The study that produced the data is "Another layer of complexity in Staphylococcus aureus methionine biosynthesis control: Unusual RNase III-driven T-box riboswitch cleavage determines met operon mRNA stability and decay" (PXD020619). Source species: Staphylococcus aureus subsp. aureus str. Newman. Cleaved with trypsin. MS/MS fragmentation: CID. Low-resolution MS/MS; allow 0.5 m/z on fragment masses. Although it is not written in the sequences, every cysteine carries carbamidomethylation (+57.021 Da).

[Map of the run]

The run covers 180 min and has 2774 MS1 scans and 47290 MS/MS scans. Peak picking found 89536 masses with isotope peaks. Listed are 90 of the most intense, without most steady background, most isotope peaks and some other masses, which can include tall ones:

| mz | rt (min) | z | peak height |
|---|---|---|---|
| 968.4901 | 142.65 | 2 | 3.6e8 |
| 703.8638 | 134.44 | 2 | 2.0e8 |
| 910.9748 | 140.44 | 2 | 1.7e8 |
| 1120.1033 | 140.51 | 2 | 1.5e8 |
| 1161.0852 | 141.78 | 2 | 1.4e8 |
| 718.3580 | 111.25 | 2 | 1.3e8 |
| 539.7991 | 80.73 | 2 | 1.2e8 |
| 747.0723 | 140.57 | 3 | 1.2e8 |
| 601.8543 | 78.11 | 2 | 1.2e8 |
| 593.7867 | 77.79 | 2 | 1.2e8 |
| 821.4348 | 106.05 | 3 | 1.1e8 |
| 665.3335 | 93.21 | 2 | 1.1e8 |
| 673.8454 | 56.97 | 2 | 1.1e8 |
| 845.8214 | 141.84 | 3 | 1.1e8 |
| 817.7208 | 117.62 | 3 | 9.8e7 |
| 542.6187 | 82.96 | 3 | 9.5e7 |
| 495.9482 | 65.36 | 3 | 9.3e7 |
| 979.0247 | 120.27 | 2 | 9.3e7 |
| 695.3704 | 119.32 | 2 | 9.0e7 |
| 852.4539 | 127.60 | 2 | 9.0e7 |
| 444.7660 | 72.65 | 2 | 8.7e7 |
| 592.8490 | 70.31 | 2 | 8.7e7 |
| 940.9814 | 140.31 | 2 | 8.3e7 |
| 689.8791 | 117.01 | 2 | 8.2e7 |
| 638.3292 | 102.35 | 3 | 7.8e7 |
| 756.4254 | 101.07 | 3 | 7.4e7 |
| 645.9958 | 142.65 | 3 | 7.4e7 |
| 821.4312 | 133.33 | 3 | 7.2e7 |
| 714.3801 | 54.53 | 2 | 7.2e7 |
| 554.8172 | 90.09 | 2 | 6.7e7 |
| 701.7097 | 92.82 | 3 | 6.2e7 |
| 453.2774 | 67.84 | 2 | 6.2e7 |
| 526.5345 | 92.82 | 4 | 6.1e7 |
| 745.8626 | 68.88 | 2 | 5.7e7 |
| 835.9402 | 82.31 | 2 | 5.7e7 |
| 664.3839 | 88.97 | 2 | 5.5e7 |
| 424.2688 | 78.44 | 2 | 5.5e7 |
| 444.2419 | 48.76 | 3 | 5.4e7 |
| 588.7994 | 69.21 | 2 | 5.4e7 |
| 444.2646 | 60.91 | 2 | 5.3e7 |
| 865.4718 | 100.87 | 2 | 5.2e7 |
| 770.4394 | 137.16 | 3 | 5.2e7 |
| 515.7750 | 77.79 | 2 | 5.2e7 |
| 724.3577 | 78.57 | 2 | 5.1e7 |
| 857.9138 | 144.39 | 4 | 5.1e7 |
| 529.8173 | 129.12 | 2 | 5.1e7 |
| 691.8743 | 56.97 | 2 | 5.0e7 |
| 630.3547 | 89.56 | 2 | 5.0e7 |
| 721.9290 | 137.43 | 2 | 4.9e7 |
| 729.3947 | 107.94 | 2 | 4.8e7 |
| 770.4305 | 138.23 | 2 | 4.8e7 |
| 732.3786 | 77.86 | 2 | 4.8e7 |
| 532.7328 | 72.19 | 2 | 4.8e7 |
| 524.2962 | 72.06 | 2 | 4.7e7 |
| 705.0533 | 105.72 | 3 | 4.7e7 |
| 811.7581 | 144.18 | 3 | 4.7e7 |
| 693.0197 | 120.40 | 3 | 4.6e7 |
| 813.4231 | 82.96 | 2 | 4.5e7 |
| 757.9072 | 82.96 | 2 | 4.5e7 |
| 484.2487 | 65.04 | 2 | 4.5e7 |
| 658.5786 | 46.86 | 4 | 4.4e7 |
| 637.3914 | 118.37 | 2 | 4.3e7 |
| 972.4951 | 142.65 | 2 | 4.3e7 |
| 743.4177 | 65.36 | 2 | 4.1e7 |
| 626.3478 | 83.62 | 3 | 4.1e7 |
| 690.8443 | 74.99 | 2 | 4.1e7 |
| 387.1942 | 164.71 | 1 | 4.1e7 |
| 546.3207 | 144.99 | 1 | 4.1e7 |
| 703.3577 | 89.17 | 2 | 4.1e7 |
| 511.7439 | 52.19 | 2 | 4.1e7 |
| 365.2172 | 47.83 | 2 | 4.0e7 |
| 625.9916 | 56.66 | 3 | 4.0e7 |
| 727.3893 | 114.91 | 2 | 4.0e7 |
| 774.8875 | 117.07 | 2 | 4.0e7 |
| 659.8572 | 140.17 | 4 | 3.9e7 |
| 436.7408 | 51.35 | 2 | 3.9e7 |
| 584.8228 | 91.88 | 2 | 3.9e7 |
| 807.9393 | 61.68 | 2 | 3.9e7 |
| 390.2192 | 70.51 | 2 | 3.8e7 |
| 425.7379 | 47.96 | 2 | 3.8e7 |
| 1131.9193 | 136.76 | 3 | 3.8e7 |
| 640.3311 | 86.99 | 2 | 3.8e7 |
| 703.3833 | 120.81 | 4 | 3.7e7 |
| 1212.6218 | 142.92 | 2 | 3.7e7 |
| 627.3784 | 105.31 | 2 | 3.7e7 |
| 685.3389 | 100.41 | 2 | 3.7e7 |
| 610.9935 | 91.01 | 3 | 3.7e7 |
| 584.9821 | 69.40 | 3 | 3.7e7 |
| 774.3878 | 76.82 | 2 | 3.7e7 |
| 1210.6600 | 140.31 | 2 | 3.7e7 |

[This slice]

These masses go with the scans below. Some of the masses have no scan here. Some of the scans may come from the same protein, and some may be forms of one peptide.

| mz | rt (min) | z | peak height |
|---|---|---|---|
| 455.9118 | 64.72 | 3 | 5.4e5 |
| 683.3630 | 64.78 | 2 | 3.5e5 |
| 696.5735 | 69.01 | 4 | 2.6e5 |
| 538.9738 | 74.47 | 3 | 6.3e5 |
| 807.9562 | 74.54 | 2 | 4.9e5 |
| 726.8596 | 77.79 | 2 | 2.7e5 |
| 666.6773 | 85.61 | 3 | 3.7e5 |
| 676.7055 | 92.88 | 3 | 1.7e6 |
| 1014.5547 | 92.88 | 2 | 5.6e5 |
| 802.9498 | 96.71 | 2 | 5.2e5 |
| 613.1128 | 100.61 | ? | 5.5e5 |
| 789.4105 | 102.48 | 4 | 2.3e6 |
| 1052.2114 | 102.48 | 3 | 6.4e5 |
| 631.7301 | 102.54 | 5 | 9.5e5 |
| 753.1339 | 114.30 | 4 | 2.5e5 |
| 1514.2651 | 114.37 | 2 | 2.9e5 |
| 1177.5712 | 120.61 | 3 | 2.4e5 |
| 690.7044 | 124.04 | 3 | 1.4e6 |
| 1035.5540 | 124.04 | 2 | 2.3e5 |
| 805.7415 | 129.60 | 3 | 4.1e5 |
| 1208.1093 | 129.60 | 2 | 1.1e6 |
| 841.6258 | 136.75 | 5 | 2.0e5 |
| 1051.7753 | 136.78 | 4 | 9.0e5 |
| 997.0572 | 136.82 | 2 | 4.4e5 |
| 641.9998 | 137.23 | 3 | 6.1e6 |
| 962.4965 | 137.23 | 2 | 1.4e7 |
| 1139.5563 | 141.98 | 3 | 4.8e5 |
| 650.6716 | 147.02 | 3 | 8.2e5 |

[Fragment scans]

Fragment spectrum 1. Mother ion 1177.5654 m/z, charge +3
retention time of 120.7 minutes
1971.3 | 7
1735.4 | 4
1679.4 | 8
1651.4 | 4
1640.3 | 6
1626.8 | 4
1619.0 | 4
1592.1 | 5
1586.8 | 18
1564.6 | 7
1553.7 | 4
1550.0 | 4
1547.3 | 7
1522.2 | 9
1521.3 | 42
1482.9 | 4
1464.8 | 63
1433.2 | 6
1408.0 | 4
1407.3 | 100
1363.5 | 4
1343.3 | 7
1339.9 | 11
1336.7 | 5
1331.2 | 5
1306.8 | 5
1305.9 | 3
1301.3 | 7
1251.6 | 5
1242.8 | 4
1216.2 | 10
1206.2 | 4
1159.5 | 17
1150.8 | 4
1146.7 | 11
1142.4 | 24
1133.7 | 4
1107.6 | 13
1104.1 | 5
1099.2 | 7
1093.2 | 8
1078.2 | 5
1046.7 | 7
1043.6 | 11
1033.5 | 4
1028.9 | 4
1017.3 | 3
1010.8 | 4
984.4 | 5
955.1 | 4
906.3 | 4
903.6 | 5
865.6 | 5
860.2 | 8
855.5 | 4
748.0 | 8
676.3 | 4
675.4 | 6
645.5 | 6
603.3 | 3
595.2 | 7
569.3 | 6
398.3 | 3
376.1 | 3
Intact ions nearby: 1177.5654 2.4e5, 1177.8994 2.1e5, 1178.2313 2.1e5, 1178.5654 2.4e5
Potential peptides: {"ASAEMIDPDVAFVVDCSPANDVKGNQPLSGELGK": "90%"}
Protein: Glutamyl-aminopeptidase (NWMN_1638, A0A0H3KH34)
Marked peaks: b6 at 603.3, y20 2+ at 1043.6, y21 2+ at 1093.2, y22-H2O 2+ at 1133.7, y22 2+ at 1142.4, y23 2+ at 1216.2, y24 2+ at 1251.6, y25 2+ at 1301.3, y27 2+ at 1407.3, y28 2+ at 1464.8, y29 2+ at 1521.3, y30 2+ at 1586.8, y16 at 1626.8, y31 2+ at 1651.4

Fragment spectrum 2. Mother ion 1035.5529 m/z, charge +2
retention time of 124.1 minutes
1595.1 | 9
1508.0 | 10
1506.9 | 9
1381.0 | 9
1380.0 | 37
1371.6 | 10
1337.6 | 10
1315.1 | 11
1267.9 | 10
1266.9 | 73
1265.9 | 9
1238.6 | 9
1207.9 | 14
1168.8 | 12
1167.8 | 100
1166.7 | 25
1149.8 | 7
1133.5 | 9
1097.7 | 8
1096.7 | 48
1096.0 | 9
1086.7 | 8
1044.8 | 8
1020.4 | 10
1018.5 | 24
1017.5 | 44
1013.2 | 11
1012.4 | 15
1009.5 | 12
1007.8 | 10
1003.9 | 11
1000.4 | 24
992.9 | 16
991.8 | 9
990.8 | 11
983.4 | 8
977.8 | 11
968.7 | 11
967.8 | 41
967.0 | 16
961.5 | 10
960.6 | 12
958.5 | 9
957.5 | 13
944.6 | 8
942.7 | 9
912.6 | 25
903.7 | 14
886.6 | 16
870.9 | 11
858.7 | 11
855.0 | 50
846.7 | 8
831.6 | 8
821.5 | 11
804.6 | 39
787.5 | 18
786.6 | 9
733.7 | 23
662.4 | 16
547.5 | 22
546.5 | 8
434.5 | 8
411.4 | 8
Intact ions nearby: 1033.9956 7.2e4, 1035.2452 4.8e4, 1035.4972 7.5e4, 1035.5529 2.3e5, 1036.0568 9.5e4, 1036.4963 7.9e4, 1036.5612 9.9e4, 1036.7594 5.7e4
Potential peptides: {"VFDNSQLVAEYAADIIR[Label:13C(6)15N(4)]K[Label:13C(6)15N(2)]": "99%"}
Protein: Uncharacterized protein (NWMN_1746, A0A0H3KHB9)
Marked peaks: y3 at 434.5, y4 at 547.5, y6 at 733.7, b7-H2O at 786.6, b7-NH3 at 787.5, y7 at 804.6, y15 2+ at 855.0, b8-NH3 at 886.6, b8 at 903.7, y16 2+ at 912.6, b9-NH3 at 957.5, b9-NH3 iso1 at 958.5, y8 at 967.8, y8 iso1 at 968.7, b10-NH3 at 1086.7, y9 at 1096.7, y9 iso1 at 1097.7, y10-H2O at 1149.8, y10 at 1167.8, y10 iso1 at 1168.8, y11 at 1266.9, y11 iso1 at 1267.9, y12 at 1380.0, y12 iso1 at 1381.0, b14-NH3 at 1506.9, y13 at 1508.0, y14 at 1595.1

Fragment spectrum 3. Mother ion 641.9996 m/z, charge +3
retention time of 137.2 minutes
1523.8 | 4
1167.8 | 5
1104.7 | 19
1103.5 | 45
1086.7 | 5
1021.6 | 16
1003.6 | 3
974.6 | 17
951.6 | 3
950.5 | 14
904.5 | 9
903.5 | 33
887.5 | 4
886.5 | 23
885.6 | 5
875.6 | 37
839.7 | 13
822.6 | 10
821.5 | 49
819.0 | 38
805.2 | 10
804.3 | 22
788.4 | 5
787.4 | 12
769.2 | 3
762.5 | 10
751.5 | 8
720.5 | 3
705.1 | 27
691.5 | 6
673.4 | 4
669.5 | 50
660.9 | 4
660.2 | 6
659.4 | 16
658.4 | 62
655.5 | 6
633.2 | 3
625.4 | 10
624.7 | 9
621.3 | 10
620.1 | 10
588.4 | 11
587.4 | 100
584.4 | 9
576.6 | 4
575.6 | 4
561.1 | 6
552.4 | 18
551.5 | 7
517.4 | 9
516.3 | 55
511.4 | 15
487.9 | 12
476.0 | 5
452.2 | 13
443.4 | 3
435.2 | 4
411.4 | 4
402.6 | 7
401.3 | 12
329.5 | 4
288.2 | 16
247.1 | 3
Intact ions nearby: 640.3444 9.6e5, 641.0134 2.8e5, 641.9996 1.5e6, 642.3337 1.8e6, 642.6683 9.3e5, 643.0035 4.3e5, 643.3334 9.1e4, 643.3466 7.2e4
Compared with scan 2, this peptide measures about 146.11 Da lighter. Shared peaks include scan 2's b8. Moved by the same mass: that scan's y3 to 288.2 (y2 here), y4 to 401.3 (y3 here), y6 to 587.4 (y5 here), y7 to 658.4 (y6 here), y8 to 821.5 (y7 here).
Potential peptides: {"VFDNSQLVAEYAADIIR": "99%"}
Protein: Uncharacterized protein (NWMN_1746, A0A0H3KHB9)
Marked peaks: b2 at 247.1, y2 at 288.2, y3 at 401.3, y7 2+ at 411.4, b8-H2O 2+ at 443.4, b8 2+ at 452.2, y8 2+ at 476.0, b9 2+ at 487.9, y9 2+ at 511.4, y4 at 516.3, y4 iso1 at 517.4, b10 2+ at 552.4, y10 2+ at 561.1, y5 at 587.4, y5 iso1 at 588.4, b11-H2O 2+ at 624.7, y6 at 658.4, y6 iso1 at 659.4, b12 2+ at 669.5, b6-H2O at 673.4, b6 at 691.5, b13 2+ at 705.1, b14 2+ at 762.5, b7-NH3 at 787.4, b7-NH3 iso1 at 788.4, b15 2+ at 819.0, y7 at 821.5, y7 iso1 at 822.6, y15 2+ at 839.7, b16 2+ at 875.6, b8-NH3 at 886.5, b8-NH3 iso1 at 887.5, b8 at 903.5, b8 iso1 at 904.5, y8 at 950.5, y8 iso1 at 951.6, b9 at 974.6, y9-H2O at 1003.6, y9 at 1021.6, b10 at 1103.5, b10 iso1 at 1104.7, b14 at 1523.8

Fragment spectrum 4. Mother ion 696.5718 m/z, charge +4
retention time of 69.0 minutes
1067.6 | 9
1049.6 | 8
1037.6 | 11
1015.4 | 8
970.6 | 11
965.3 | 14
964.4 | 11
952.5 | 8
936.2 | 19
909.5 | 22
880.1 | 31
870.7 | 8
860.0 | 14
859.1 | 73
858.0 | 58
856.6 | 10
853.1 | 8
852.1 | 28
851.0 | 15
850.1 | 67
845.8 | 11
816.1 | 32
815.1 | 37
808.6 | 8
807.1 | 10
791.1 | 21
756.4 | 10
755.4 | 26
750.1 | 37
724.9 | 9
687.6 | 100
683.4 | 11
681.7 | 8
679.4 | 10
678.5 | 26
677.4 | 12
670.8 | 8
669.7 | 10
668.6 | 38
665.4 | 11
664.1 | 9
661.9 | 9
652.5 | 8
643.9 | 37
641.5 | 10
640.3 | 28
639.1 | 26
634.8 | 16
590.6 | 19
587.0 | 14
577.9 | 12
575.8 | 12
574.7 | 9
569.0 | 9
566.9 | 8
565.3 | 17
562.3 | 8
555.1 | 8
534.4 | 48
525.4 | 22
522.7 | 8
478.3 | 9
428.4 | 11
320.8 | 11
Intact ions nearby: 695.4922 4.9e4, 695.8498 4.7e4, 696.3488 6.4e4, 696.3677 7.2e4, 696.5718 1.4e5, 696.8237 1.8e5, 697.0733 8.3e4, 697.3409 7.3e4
Potential peptides: {"LVEAHDIEHQYYMSPGGTDGGEIHK": "99%"}
Protein: Glutamyl-aminopeptidase (NWMN_1638, A0A0H3KH34)
Marked peaks: y6 2+ at 320.8, y11 2+ at 534.4, y5-H2O at 565.3, y12 2+ at 577.9, b10 2+ at 587.0, y6 at 640.3, b6 at 665.4, b11 2+ at 668.6, y14 2+ at 724.9, b12 2+ at 750.1, y7 at 755.4, y7 iso1 at 756.4, b13 2+ or y22 3+ at 815.1, b14-H2O 2+ at 850.1, y23 3+ at 858.0, b14 2+ at 859.1, y16 2+ at 870.7, b24 3+ at 880.1, b16 2+ at 936.2, y10-H2O at 952.5, b17 2+ at 964.4, y10 at 970.6, b18 2+ at 1015.4, y11-H2O at 1049.6, y11 at 1067.6

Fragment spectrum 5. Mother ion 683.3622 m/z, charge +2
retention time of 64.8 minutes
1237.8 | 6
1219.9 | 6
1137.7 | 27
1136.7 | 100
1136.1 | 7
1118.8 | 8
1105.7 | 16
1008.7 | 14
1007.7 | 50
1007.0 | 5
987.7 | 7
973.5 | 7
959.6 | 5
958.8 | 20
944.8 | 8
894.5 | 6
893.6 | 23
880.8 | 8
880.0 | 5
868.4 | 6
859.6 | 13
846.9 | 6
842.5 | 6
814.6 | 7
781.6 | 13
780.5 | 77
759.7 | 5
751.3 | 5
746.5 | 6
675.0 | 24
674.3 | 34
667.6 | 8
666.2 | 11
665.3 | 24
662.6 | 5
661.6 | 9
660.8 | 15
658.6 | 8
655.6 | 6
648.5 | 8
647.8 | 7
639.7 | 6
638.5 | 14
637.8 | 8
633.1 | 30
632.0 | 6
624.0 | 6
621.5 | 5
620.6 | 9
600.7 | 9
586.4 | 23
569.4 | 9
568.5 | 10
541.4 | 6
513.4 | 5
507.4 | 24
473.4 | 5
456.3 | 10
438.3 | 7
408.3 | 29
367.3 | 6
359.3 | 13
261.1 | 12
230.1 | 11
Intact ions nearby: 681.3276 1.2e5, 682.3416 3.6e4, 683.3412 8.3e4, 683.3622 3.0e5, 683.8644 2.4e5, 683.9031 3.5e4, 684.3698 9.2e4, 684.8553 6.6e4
Potential peptides: {"TKENICIVFGGK": "99%"}
Protein: D-alanine--D-alanine ligase (ddl, A6QIS7)
Marked peaks: b3 at 359.3, y4 at 408.3, b4-NH3 at 456.3, b4 at 473.4, y5 at 507.4, b5-H2O at 568.5, b5 at 586.4, y6 at 620.6, y11 2+ at 633.1, parent-H2O 2+ at 674.3, b6 at 746.5, y7 at 780.5, y7 iso1 at 781.6, b7-NH3 at 842.5, b7 at 859.6, y8 at 893.6, y8 iso1 at 894.5, y9 at 1007.7, y9 iso1 at 1008.7, b9 at 1105.7, y10-H2O at 1118.8, y10 at 1136.7, y10 iso1 at 1137.7, b11 at 1219.9

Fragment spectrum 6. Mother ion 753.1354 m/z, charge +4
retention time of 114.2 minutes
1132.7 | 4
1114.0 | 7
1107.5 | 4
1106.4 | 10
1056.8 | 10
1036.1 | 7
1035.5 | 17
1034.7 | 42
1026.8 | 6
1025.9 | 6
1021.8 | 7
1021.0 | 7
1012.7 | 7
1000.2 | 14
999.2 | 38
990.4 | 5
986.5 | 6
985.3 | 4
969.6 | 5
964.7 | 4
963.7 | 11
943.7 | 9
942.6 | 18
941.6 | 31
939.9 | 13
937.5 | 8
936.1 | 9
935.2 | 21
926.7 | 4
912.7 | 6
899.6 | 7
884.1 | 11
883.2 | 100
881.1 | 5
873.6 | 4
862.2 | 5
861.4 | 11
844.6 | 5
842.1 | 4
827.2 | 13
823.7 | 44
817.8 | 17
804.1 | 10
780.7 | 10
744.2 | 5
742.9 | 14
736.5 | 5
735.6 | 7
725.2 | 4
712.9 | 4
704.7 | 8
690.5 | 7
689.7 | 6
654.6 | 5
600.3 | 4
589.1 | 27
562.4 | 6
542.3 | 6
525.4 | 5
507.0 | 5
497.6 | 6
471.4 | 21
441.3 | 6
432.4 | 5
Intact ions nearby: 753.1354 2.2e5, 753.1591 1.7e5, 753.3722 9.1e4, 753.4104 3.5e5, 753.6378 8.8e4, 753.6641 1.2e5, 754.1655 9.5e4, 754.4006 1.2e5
Potential peptides: {"[Gln->pyro-Glu]-QFNNNPTTIAGFHLDTDQAPVLDELKK": "90%"}
Protein: Uncharacterized protein (NWMN_1746, A0A0H3KHB9)
Marked peaks: y8 2+ at 471.4, y22 3+ at 804.1, b15 2+ at 827.2, y7 at 844.6, y15 2+ at 861.4, y16 2+ at 935.2, y8 at 941.6, y8 iso1 at 942.6, y17 2+ at 963.7, y18 2+ at 999.2, y9 at 1012.7, b19 2+ at 1034.7, y20 2+ at 1106.4

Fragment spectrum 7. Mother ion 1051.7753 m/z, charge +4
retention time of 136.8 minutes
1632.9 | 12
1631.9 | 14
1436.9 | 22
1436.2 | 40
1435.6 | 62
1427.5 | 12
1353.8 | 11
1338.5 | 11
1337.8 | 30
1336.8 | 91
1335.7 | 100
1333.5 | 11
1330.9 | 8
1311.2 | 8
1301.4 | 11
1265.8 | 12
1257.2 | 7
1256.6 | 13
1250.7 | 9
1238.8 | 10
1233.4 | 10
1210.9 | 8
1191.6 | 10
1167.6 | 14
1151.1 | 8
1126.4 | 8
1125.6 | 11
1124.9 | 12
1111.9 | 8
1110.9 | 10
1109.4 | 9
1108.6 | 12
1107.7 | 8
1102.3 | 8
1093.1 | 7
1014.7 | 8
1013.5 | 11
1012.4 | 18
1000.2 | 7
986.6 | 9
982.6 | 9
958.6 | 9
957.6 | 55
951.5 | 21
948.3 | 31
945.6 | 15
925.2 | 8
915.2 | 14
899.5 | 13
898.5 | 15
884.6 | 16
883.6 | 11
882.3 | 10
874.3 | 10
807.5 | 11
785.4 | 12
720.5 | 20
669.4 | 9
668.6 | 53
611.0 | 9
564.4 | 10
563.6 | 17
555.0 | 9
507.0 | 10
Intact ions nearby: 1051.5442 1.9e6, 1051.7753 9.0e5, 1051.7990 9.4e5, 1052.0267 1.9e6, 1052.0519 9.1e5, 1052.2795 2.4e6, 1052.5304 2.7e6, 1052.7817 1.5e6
Potential peptides: {"HAVDFSQINILDYDDKKSYFEALGVPAGQVYPIAYEK": "90%"}
Protein: Uncharacterized protein (NWMN_1746, A0A0H3KHB9)
Marked peaks: b9 2+ at 507.0, b10 2+ at 563.6, y6 at 720.5, b7 at 785.4, y7 at 883.6, b8 at 898.5, b25 3+ at 957.6, y8 at 982.6, b9 at 1012.4, b9 iso1 at 1013.5, b10-NH3 at 1108.6, b10 at 1125.6, b10 iso1 at 1126.4, y10 at 1167.6, b20-H2O 2+ at 1191.6, a11 at 1210.9, y11 or b11 at 1238.8, y12 at 1335.7, y12 iso1 at 1336.8, b12 at 1353.8, b25 2+ at 1435.6, b14 at 1631.9, b14 iso1 at 1632.9

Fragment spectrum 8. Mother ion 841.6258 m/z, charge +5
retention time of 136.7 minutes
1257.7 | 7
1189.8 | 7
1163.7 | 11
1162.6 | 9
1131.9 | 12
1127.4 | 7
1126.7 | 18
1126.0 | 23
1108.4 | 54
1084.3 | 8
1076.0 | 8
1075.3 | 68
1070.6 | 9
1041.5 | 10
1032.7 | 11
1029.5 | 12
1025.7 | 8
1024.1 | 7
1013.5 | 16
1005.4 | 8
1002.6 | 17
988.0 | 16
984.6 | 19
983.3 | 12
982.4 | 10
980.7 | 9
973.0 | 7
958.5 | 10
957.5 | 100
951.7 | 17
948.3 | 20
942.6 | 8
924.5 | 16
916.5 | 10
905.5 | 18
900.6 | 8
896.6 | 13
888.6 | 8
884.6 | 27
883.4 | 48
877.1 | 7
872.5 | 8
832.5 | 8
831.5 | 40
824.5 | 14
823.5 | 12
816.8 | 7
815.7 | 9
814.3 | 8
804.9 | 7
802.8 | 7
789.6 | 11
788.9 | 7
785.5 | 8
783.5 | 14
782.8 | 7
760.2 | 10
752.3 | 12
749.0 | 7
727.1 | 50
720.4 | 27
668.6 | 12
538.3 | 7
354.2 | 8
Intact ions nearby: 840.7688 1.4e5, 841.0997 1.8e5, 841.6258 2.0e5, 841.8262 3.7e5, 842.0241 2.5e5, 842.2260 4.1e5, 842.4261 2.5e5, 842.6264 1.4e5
The same neutral mass as scan 7, in a different charge state and at about the same time. Recurring here: scan 7's b7, b25 3+, y6, y7 and y8.
Potential peptides: {"HAVDFSQINILDYDDKKSYFEALGVPAGQVYPIAYEK": "90%"}
Protein: Uncharacterized protein (NWMN_1746, A0A0H3KHB9)
Marked peaks: y12 2+ or b12-H2O 2+ at 668.6, y6 at 720.4, b7 at 785.5, y7 at 883.4, y7 iso1 at 884.6, b25 3+ at 957.5, y8 at 982.4, b27 3+ at 1013.5, b29 3+ at 1075.3

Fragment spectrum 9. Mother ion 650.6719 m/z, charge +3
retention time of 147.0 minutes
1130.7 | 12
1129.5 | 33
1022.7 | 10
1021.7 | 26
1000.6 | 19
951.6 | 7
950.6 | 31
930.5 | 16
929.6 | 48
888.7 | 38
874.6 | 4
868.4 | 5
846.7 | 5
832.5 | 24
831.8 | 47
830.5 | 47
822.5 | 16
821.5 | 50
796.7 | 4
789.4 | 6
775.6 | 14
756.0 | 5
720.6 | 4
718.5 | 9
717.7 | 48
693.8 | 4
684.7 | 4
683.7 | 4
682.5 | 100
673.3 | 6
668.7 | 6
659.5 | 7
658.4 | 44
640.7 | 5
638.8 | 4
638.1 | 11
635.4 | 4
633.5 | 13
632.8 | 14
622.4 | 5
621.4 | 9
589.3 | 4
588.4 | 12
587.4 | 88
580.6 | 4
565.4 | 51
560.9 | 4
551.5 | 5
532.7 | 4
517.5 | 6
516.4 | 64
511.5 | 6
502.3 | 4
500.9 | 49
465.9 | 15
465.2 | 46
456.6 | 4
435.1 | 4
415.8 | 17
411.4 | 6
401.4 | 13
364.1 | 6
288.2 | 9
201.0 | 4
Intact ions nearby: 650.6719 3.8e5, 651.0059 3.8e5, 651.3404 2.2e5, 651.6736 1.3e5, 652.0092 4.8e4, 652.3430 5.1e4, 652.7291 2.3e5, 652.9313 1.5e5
Compared with scan 3, this peptide measures about 26.02 Da heavier. Shared peaks include scan 3's y5, y6, y7, y7 2+, y8, y9, y9 2+ and y10 2+. Moved by the same mass, divided by the ion's charge: that scan's b8 to 929.6, b8 2+ to 465.2, b9 to 1000.6, b9 2+ to 500.9, b10 to 1129.5.
Potential peptides: {"[Delta:H(2)C(2)]-VFDNSQLVAEYAADIIR": "85%"}
Protein: Uncharacterized protein (NWMN_1746, A0A0H3KHB9)
Marked peaks: y2 at 288.2, y3 at 401.4, y7 2+ at 411.4, b7 2+ at 415.8, b8 2+ at 465.2, b9 2+ at 500.9, b4 at 502.3, y9 2+ at 511.5, y4 at 516.4, y4 iso1 at 517.5, y10 2+ at 560.9, b10 2+ at 565.4, y5 at 587.4, y5 iso1 at 588.4, b11-H2O 2+ at 638.1, y6 at 658.4, y6 iso1 at 659.5, b12 2+ at 682.5, b13 2+ at 717.7, b14 2+ at 775.6, y7 at 821.5, y7 iso1 at 822.5, b7 at 830.5, b15 2+ at 831.8, b16 2+ at 888.7, b8 at 929.6, b8 iso1 at 930.5, y8 at 950.6, y8 iso1 at 951.6, b9 at 1000.6, y9 at 1021.7, y9 iso1 at 1022.7, b10 at 1129.5, b10 iso1 at 1130.7

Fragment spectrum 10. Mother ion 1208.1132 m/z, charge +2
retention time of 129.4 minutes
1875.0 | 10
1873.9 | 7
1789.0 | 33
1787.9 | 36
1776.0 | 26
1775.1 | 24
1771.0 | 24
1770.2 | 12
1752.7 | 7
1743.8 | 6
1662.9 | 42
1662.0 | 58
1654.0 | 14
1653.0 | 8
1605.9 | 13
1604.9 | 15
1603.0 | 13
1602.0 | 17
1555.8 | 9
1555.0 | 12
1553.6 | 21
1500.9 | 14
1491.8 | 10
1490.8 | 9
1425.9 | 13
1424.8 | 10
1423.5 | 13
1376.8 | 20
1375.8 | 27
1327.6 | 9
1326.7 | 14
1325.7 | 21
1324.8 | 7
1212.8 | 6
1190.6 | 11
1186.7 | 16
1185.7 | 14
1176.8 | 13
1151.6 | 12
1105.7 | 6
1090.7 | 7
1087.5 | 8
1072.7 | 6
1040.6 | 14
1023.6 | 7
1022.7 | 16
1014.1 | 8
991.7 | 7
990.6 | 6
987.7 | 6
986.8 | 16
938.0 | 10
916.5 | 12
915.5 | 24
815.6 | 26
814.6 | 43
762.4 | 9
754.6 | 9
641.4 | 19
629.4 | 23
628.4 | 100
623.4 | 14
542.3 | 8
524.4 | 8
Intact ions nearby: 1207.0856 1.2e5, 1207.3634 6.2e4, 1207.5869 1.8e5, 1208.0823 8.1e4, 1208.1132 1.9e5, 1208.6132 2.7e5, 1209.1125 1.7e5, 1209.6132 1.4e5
Potential peptides: {"EIEVAVLGNDYPEATWPGEVVK": "99%"}
Protein: D-alanine--D-alanine ligase (ddl, A6QIS7)
Marked peaks: b5-H2O at 524.4, b5 at 542.3, b6-H2O at 623.4, y6 at 628.4, y6 iso1 at 629.4, b6 at 641.4, b7 at 754.6, y7 at 814.6, y7 iso1 at 815.6, y8 at 915.5, y8 iso1 at 916.5, y9 at 986.8, y9 iso1 at 987.7, y19 2+ or b10-H2O at 1022.7, b10 at 1040.6, b11-H2O at 1185.7, b11-NH3 at 1186.7, y11 at 1212.8, y12 at 1375.8, y12 iso1 at 1376.8, y13 at 1490.8, y13 iso1 at 1491.8, b14 at 1500.9, b15 at 1602.0, b15 iso1 at 1603.0, y14 at 1604.9, y14 iso1 at 1605.9, y15 at 1662.0, y15 iso1 at 1662.9, b16-NH3 at 1771.0, y16 at 1775.1, y16 iso1 at 1776.0, b16 at 1787.9, b16 iso1 at 1789.0, y17 at 1873.9

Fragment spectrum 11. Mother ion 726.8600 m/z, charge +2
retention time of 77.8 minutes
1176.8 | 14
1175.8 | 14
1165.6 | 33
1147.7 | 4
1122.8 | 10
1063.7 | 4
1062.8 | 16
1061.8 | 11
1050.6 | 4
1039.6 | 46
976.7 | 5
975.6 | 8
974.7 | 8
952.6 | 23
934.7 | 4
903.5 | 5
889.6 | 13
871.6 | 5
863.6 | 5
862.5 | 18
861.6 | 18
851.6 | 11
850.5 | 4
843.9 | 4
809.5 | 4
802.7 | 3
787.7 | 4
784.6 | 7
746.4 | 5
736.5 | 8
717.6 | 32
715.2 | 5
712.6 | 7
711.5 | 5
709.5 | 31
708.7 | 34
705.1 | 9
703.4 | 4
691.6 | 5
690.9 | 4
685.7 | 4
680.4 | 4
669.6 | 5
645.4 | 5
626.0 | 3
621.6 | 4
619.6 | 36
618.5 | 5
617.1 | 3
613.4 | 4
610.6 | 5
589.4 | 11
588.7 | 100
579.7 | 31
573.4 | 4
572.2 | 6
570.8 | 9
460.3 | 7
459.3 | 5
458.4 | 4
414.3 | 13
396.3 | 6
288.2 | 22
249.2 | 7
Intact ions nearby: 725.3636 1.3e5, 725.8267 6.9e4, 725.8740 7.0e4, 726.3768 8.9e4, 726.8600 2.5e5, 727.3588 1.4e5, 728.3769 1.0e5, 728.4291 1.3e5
Potential peptides: {"YIHSTDSVFDIR": "99%"}
Protein: Glutamyl-aminopeptidase (NWMN_1638, A0A0H3KH34)
Marked peaks: a2 at 249.2, y2 at 288.2, b3-H2O at 396.3, b3 at 414.3, y10 2+ at 588.7, y11 2+ at 645.4, y6 at 736.5, y7 at 851.6, b8 at 903.5, y8 at 952.6, y9 at 1039.6, b9 at 1050.6, b10-H2O at 1147.7, b10 at 1165.6, y10 at 1176.8

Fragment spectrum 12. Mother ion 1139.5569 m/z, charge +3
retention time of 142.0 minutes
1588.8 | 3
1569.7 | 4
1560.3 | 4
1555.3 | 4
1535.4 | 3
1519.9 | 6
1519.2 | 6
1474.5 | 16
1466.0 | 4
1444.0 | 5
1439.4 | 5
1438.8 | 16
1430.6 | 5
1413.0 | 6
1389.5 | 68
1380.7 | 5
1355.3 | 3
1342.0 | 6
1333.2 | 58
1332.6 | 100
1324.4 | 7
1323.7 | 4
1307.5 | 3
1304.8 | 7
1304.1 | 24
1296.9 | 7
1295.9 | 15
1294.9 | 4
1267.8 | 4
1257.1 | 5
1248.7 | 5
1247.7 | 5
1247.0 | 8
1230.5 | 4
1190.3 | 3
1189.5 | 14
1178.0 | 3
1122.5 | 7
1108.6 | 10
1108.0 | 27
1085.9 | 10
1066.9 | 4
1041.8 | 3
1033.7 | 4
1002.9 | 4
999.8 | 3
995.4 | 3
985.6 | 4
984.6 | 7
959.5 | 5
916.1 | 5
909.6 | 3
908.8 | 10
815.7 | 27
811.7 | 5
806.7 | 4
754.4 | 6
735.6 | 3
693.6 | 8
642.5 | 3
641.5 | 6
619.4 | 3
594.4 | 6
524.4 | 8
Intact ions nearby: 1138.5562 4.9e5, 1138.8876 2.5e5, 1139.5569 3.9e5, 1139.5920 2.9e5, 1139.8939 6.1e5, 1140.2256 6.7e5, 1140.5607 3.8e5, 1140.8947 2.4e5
Potential peptides: {"EIEVAVLGNDYPEATWPGEVVKDVAFYDYK": "90%"}
Protein: D-alanine--D-alanine ligase (ddl, A6QIS7)
Marked peaks: b6 at 641.5, b6 iso1 at 642.5, b7 at 754.4, y14 2+ at 815.7, y15 2+ at 908.8, b20 2+ at 1085.9, y19 2+ at 1108.0, y20 2+ at 1189.5, y22 2+ at 1304.1, y23 2+ or b25-H2O 2+ at 1332.6

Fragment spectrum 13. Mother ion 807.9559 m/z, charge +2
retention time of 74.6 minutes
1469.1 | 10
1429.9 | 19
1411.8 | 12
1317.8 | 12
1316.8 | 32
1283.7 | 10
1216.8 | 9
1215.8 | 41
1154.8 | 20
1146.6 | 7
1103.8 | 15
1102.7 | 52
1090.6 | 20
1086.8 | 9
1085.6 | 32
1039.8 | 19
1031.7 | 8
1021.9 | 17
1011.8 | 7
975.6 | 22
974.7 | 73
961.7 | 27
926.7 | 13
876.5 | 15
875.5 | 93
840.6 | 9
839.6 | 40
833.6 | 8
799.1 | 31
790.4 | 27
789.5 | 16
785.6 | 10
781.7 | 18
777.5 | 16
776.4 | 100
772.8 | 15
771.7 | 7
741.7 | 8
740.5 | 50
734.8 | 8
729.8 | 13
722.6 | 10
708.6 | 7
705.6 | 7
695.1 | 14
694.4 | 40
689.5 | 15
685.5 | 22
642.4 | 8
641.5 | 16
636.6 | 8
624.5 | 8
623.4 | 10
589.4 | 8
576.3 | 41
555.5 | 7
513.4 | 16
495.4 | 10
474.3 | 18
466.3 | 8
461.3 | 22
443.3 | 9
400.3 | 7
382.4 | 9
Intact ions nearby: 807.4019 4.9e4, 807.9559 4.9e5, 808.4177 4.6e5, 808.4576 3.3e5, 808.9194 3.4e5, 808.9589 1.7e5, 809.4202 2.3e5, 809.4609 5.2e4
Potential peptides: {"GKLTLQVVSIDEQGK": "99%"}
Protein: Uncharacterized protein (NWMN_1746, A0A0H3KHB9)
Marked peaks: b4-H2O at 382.4, b4 at 400.3, y4-H2O at 443.3, y4 at 461.3, b5-H2O at 495.4, b5 at 513.4, y5 at 576.3, b6-H2O at 623.4, b6 at 641.5, b6 iso1 at 642.4, y6 at 689.5, b7-H2O at 722.6, b7 at 740.5, b7 iso1 at 741.7, y7 at 776.4, y7 iso1 at 777.5, parent-H2O 2+ at 799.1, b8 at 839.6, b8 iso1 at 840.6, y8 at 875.5, y8 iso1 at 876.5, b9 at 926.7, y9 at 974.7, y9 iso1 at 975.6, a10 at 1011.8, b10 at 1039.8, y10-NH3 at 1085.6, y10-NH3 iso1 at 1086.8, y10 at 1102.7, y10 iso1 at 1103.8, b11 at 1154.8, y11 at 1215.8, y11 iso1 at 1216.8, b12 at 1283.7, y12 at 1316.8, y12 iso1 at 1317.8, b13 at 1411.8, y13 at 1429.9

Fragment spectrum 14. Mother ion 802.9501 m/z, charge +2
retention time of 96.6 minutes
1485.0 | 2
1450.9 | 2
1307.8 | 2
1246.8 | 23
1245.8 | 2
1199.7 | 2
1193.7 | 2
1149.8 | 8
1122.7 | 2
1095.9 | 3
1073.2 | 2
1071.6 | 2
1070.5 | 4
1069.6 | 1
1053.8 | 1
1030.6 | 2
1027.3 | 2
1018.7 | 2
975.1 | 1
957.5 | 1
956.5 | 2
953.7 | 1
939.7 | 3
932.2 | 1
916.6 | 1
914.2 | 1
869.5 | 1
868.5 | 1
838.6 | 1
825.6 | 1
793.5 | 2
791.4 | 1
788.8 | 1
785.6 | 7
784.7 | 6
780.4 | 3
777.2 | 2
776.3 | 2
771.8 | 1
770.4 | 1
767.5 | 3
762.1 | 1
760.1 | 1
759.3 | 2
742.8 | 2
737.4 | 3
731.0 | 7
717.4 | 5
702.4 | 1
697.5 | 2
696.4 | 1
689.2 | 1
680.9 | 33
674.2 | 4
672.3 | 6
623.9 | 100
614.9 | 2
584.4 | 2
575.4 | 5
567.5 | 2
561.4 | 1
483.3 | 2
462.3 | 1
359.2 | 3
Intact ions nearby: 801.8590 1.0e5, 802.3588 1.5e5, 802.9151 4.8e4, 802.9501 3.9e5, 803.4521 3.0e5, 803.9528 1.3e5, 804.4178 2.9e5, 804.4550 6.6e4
Potential peptides: no peptide assigned

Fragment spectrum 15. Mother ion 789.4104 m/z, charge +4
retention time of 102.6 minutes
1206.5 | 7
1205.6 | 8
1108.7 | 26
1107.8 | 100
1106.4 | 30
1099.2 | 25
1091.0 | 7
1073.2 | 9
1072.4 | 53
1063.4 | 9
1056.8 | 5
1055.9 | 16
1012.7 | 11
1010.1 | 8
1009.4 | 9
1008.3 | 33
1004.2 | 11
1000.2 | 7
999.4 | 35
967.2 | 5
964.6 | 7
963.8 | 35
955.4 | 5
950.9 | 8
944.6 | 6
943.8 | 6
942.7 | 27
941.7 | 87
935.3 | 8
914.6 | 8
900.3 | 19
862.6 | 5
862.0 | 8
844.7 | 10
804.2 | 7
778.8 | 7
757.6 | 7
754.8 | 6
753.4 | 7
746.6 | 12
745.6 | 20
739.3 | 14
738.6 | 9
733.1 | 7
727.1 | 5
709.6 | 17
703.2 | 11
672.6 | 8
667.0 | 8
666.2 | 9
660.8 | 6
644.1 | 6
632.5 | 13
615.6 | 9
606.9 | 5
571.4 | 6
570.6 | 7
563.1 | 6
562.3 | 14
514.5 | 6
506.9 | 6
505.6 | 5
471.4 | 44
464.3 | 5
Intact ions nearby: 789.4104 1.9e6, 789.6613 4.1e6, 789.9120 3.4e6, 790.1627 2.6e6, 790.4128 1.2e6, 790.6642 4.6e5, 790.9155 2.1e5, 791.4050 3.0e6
Relative to scan 6, this peptide measures about 145.10 Da heavier. Recurring here: that scan's y7, y8, y8 2+, y9, y16 2+, y17 2+, y18 2+ and y20 2+.
Potential peptides: {"KQFNNNPTTIAGFHLDTDQAPVLDELKK": "99%"}
Protein: Uncharacterized protein (NWMN_1746, A0A0H3KHB9)
Marked peaks: y8 2+ at 471.4, y9 2+ at 506.9, b11 2+ at 615.6, y5 or b5 at 632.5, b12 2+ at 644.1, y6 at 745.6, y7 at 844.7, b16 2+ at 900.3, y16 2+ at 935.3, y8 at 941.7, y8 iso1 at 942.7, b8 at 944.6, y17 2+ at 963.8, y18 2+ at 999.4, b18 2+ at 1008.3, y9 at 1012.7, y19 2+ at 1055.9, b19-H2O 2+ at 1063.4, b19 2+ at 1072.4, y20 2+ at 1106.4, b20 2+ at 1107.8

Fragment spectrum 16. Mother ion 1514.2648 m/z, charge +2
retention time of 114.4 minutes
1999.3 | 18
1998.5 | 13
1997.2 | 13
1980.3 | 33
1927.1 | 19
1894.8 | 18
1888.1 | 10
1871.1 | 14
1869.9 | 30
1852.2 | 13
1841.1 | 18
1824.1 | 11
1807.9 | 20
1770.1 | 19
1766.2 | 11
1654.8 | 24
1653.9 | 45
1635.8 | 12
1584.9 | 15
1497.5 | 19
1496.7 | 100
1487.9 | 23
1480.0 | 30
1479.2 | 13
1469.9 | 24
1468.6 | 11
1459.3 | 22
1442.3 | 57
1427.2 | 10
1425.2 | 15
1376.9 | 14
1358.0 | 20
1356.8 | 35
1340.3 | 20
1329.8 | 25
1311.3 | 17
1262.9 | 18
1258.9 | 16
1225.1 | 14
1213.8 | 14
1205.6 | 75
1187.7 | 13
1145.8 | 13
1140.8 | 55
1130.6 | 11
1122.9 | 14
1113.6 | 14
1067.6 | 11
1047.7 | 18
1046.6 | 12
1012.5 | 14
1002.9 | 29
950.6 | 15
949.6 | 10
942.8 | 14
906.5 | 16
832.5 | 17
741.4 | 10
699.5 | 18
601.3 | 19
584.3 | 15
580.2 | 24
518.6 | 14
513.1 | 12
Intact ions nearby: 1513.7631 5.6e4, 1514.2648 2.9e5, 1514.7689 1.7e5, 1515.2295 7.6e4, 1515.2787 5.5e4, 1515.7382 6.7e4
Potential peptides: {"QFNNNPTTIAGFHLDTDQAPVLDELKK selected as M+1": "35%", "QFNNN[Deamidated]PTTIAGFHLDTDQAPVLDELKK": "20%", "QFN[Deamidated]NNPTTIAGFHLDTDQAPVLDELKK": "10%", "QFNN[Deamidated]NPTTIAGFHLDTDQAPVLDELKK": "10%"}
Protein: Uncharacterized protein (NWMN_1746, A0A0H3KHB9), if the peptide is right
Marked peaks, taking the likeliest candidate: b5-NH3 at 601.3, b9-H2O or y9 at 1012.5, a11 at 1130.6, y10 at 1140.8, y22 2+ at 1205.6, y12 at 1356.8, y12 iso1 at 1358.0, y14 at 1584.9, b15-NH3 at 1653.9, b15-NH3 iso1 at 1654.8, b17-NH3 at 1869.9, y18 at 1997.2

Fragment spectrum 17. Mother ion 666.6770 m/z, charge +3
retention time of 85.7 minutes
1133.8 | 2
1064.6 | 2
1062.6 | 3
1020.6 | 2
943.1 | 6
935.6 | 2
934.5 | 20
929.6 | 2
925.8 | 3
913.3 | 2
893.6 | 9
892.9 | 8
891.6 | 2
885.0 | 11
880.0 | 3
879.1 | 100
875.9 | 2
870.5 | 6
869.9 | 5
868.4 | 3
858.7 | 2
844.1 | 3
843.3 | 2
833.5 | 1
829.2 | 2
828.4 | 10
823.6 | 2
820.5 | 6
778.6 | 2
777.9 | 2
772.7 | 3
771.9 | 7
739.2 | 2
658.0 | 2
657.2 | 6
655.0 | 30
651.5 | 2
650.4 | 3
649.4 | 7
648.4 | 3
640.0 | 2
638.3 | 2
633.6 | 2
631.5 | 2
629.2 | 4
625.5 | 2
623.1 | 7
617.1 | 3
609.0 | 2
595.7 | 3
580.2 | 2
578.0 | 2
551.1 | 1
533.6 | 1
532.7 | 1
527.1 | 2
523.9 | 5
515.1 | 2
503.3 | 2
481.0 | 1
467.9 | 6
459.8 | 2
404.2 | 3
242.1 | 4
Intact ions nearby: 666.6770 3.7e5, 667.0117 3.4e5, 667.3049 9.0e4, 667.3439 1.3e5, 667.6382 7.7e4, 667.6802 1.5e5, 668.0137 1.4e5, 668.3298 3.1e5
Potential peptides: {"IQTLTELHGAPGFEEEVK": "99%"}
Protein: Glutamyl-aminopeptidase (NWMN_1638, A0A0H3KH34)
Marked peaks: b2 at 242.1, y8 2+ at 467.9, y14 2+ at 771.9, y15 2+ at 828.4, y16 2+ at 879.1, y8 at 934.5, y8 iso1 at 935.6, y17 2+ at 943.1, y10 at 1062.6

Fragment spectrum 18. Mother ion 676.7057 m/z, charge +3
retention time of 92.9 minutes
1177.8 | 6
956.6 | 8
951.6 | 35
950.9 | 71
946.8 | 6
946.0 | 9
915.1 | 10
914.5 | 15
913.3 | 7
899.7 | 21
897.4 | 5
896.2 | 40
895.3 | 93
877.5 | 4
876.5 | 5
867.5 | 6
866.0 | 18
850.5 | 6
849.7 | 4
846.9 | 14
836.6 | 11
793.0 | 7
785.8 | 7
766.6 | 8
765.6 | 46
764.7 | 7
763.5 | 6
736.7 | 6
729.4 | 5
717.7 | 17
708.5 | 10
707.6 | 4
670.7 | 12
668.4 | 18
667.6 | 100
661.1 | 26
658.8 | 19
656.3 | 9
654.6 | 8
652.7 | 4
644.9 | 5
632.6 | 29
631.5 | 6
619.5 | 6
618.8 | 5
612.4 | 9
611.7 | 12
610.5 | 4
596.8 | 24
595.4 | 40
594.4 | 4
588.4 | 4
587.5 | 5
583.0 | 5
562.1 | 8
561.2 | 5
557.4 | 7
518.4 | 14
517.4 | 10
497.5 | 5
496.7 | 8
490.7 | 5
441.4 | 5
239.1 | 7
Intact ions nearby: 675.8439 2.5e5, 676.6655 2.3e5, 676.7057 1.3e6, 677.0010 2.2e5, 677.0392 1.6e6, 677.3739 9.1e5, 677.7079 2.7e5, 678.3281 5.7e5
Potential peptides: {"MVNVILDK[Label:13C(6)15N(2)]EAAAGLPEDVK[Label:13C(6)15N(2)]": "99%"}
Protein: Uncharacterized protein (NWMN_1746, A0A0H3KHB9)
Marked peaks: b5 at 557.4, y5 at 595.4, b11 2+ at 596.8, b12 2+ at 632.6, b13 2+ at 661.1, y6 at 708.5, b14 2+ at 717.7, y14 2+ at 736.7, y7 at 765.6, y7 iso1 at 766.6, y15 2+ at 793.0, y8 at 836.6, y17 2+ at 899.7

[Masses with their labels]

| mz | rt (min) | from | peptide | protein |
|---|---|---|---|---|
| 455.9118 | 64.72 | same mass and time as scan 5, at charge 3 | TKENICIVFGGK | ddl |
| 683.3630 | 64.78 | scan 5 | TKENICIVFGGK | ddl |
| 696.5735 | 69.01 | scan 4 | LVEAHDIEHQYYMSPGGTDGGEIHK | Glutamyl-aminopeptidase (A0A0H3KH34) |
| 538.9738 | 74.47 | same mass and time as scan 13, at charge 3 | GKLTLQVVSIDEQGK | Uncharacterized protein (A0A0H3KHB9) |
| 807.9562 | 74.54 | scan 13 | GKLTLQVVSIDEQGK | Uncharacterized protein (A0A0H3KHB9) |
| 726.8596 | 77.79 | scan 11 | YIHSTDSVFDIR | Glutamyl-aminopeptidase (A0A0H3KH34) |
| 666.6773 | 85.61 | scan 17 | IQTLTELHGAPGFEEEVK | Glutamyl-aminopeptidase (A0A0H3KH34) |
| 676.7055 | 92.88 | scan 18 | MVNVILDK[Label:13C(6)15N(2)]EAAAGLPEDVK[Label:13C(6)15N(2)] | Uncharacterized protein (A0A0H3KHB9) |
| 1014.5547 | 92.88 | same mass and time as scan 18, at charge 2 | MVNVILDK[Label:13C(6)15N(2)]EAAAGLPEDVK[Label:13C(6)15N(2)] | Uncharacterized protein (A0A0H3KHB9) |
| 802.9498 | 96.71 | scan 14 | unknown | - |
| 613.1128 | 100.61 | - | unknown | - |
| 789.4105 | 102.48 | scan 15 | KQFNNNPTTIAGFHLDTDQAPVLDELKK | Uncharacterized protein (A0A0H3KHB9) |
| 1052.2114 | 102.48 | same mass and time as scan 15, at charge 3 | KQFNNNPTTIAGFHLDTDQAPVLDELKK | Uncharacterized protein (A0A0H3KHB9) |
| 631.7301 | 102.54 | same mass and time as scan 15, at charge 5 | KQFNNNPTTIAGFHLDTDQAPVLDELKK | Uncharacterized protein (A0A0H3KHB9) |
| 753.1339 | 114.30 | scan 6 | [Gln->pyro-Glu]-QFNNNPTTIAGFHLDTDQAPVLDELKK | Uncharacterized protein (A0A0H3KHB9) |
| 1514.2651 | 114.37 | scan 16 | QFNNNPTTIAGFHLDTDQAPVLDELKK selected as M+1 (only a guess) | Uncharacterized protein (A0A0H3KHB9), if the peptide is right |
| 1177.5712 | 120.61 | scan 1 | ASAEMIDPDVAFVVDCSPANDVKGNQPLSGELGK | Glutamyl-aminopeptidase (A0A0H3KH34) |
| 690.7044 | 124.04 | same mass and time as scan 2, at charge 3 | VFDNSQLVAEYAADIIR[Label:13C(6)15N(4)]K[Label:13C(6)15N(2)] | Uncharacterized protein (A0A0H3KHB9) |
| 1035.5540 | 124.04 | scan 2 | VFDNSQLVAEYAADIIR[Label:13C(6)15N(4)]K[Label:13C(6)15N(2)] | Uncharacterized protein (A0A0H3KHB9) |
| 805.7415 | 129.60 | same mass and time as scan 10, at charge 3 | EIEVAVLGNDYPEATWPGEVVK | ddl |
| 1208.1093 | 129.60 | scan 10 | EIEVAVLGNDYPEATWPGEVVK | ddl |
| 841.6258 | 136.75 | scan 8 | HAVDFSQINILDYDDKKSYFEALGVPAGQVYPIAYEK | Uncharacterized protein (A0A0H3KHB9) |
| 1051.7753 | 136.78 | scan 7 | HAVDFSQINILDYDDKKSYFEALGVPAGQVYPIAYEK | Uncharacterized protein (A0A0H3KHB9) |
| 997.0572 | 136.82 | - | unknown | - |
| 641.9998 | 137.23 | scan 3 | VFDNSQLVAEYAADIIR | Uncharacterized protein (A0A0H3KHB9) |
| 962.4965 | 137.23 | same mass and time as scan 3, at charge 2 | VFDNSQLVAEYAADIIR | Uncharacterized protein (A0A0H3KHB9) |
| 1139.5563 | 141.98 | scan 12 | EIEVAVLGNDYPEATWPGEVVKDVAFYDYK | ddl |
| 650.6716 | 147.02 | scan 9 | [Delta:H(2)C(2)]-VFDNSQLVAEYAADIIR | Uncharacterized protein (A0A0H3KHB9) |

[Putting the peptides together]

- Scans 1, 4, 11 and 17: 4 peptides of Glutamyl-aminopeptidase (NWMN_1638, A0A0H3KH34). These scans cover residues 12-29, 223-256, 280-304 and 320-331 of its 358 residues.
- Scans 2, 3, 6, 7, 8, 9, 13, 15 and 18: 7 peptides of Uncharacterized protein (NWMN_1746, A0A0H3KHB9). These scans cover residues 7-51, 56-92, 109-123 and 173-191 of its 199 residues. Scan 16 may belong here too.
- Scans 5, 10 and 12: 3 peptides of D-alanine--D-alanine ligase (ddl, A6QIS7). These scans cover residues 2-13 and 220-249 of its 356 residues.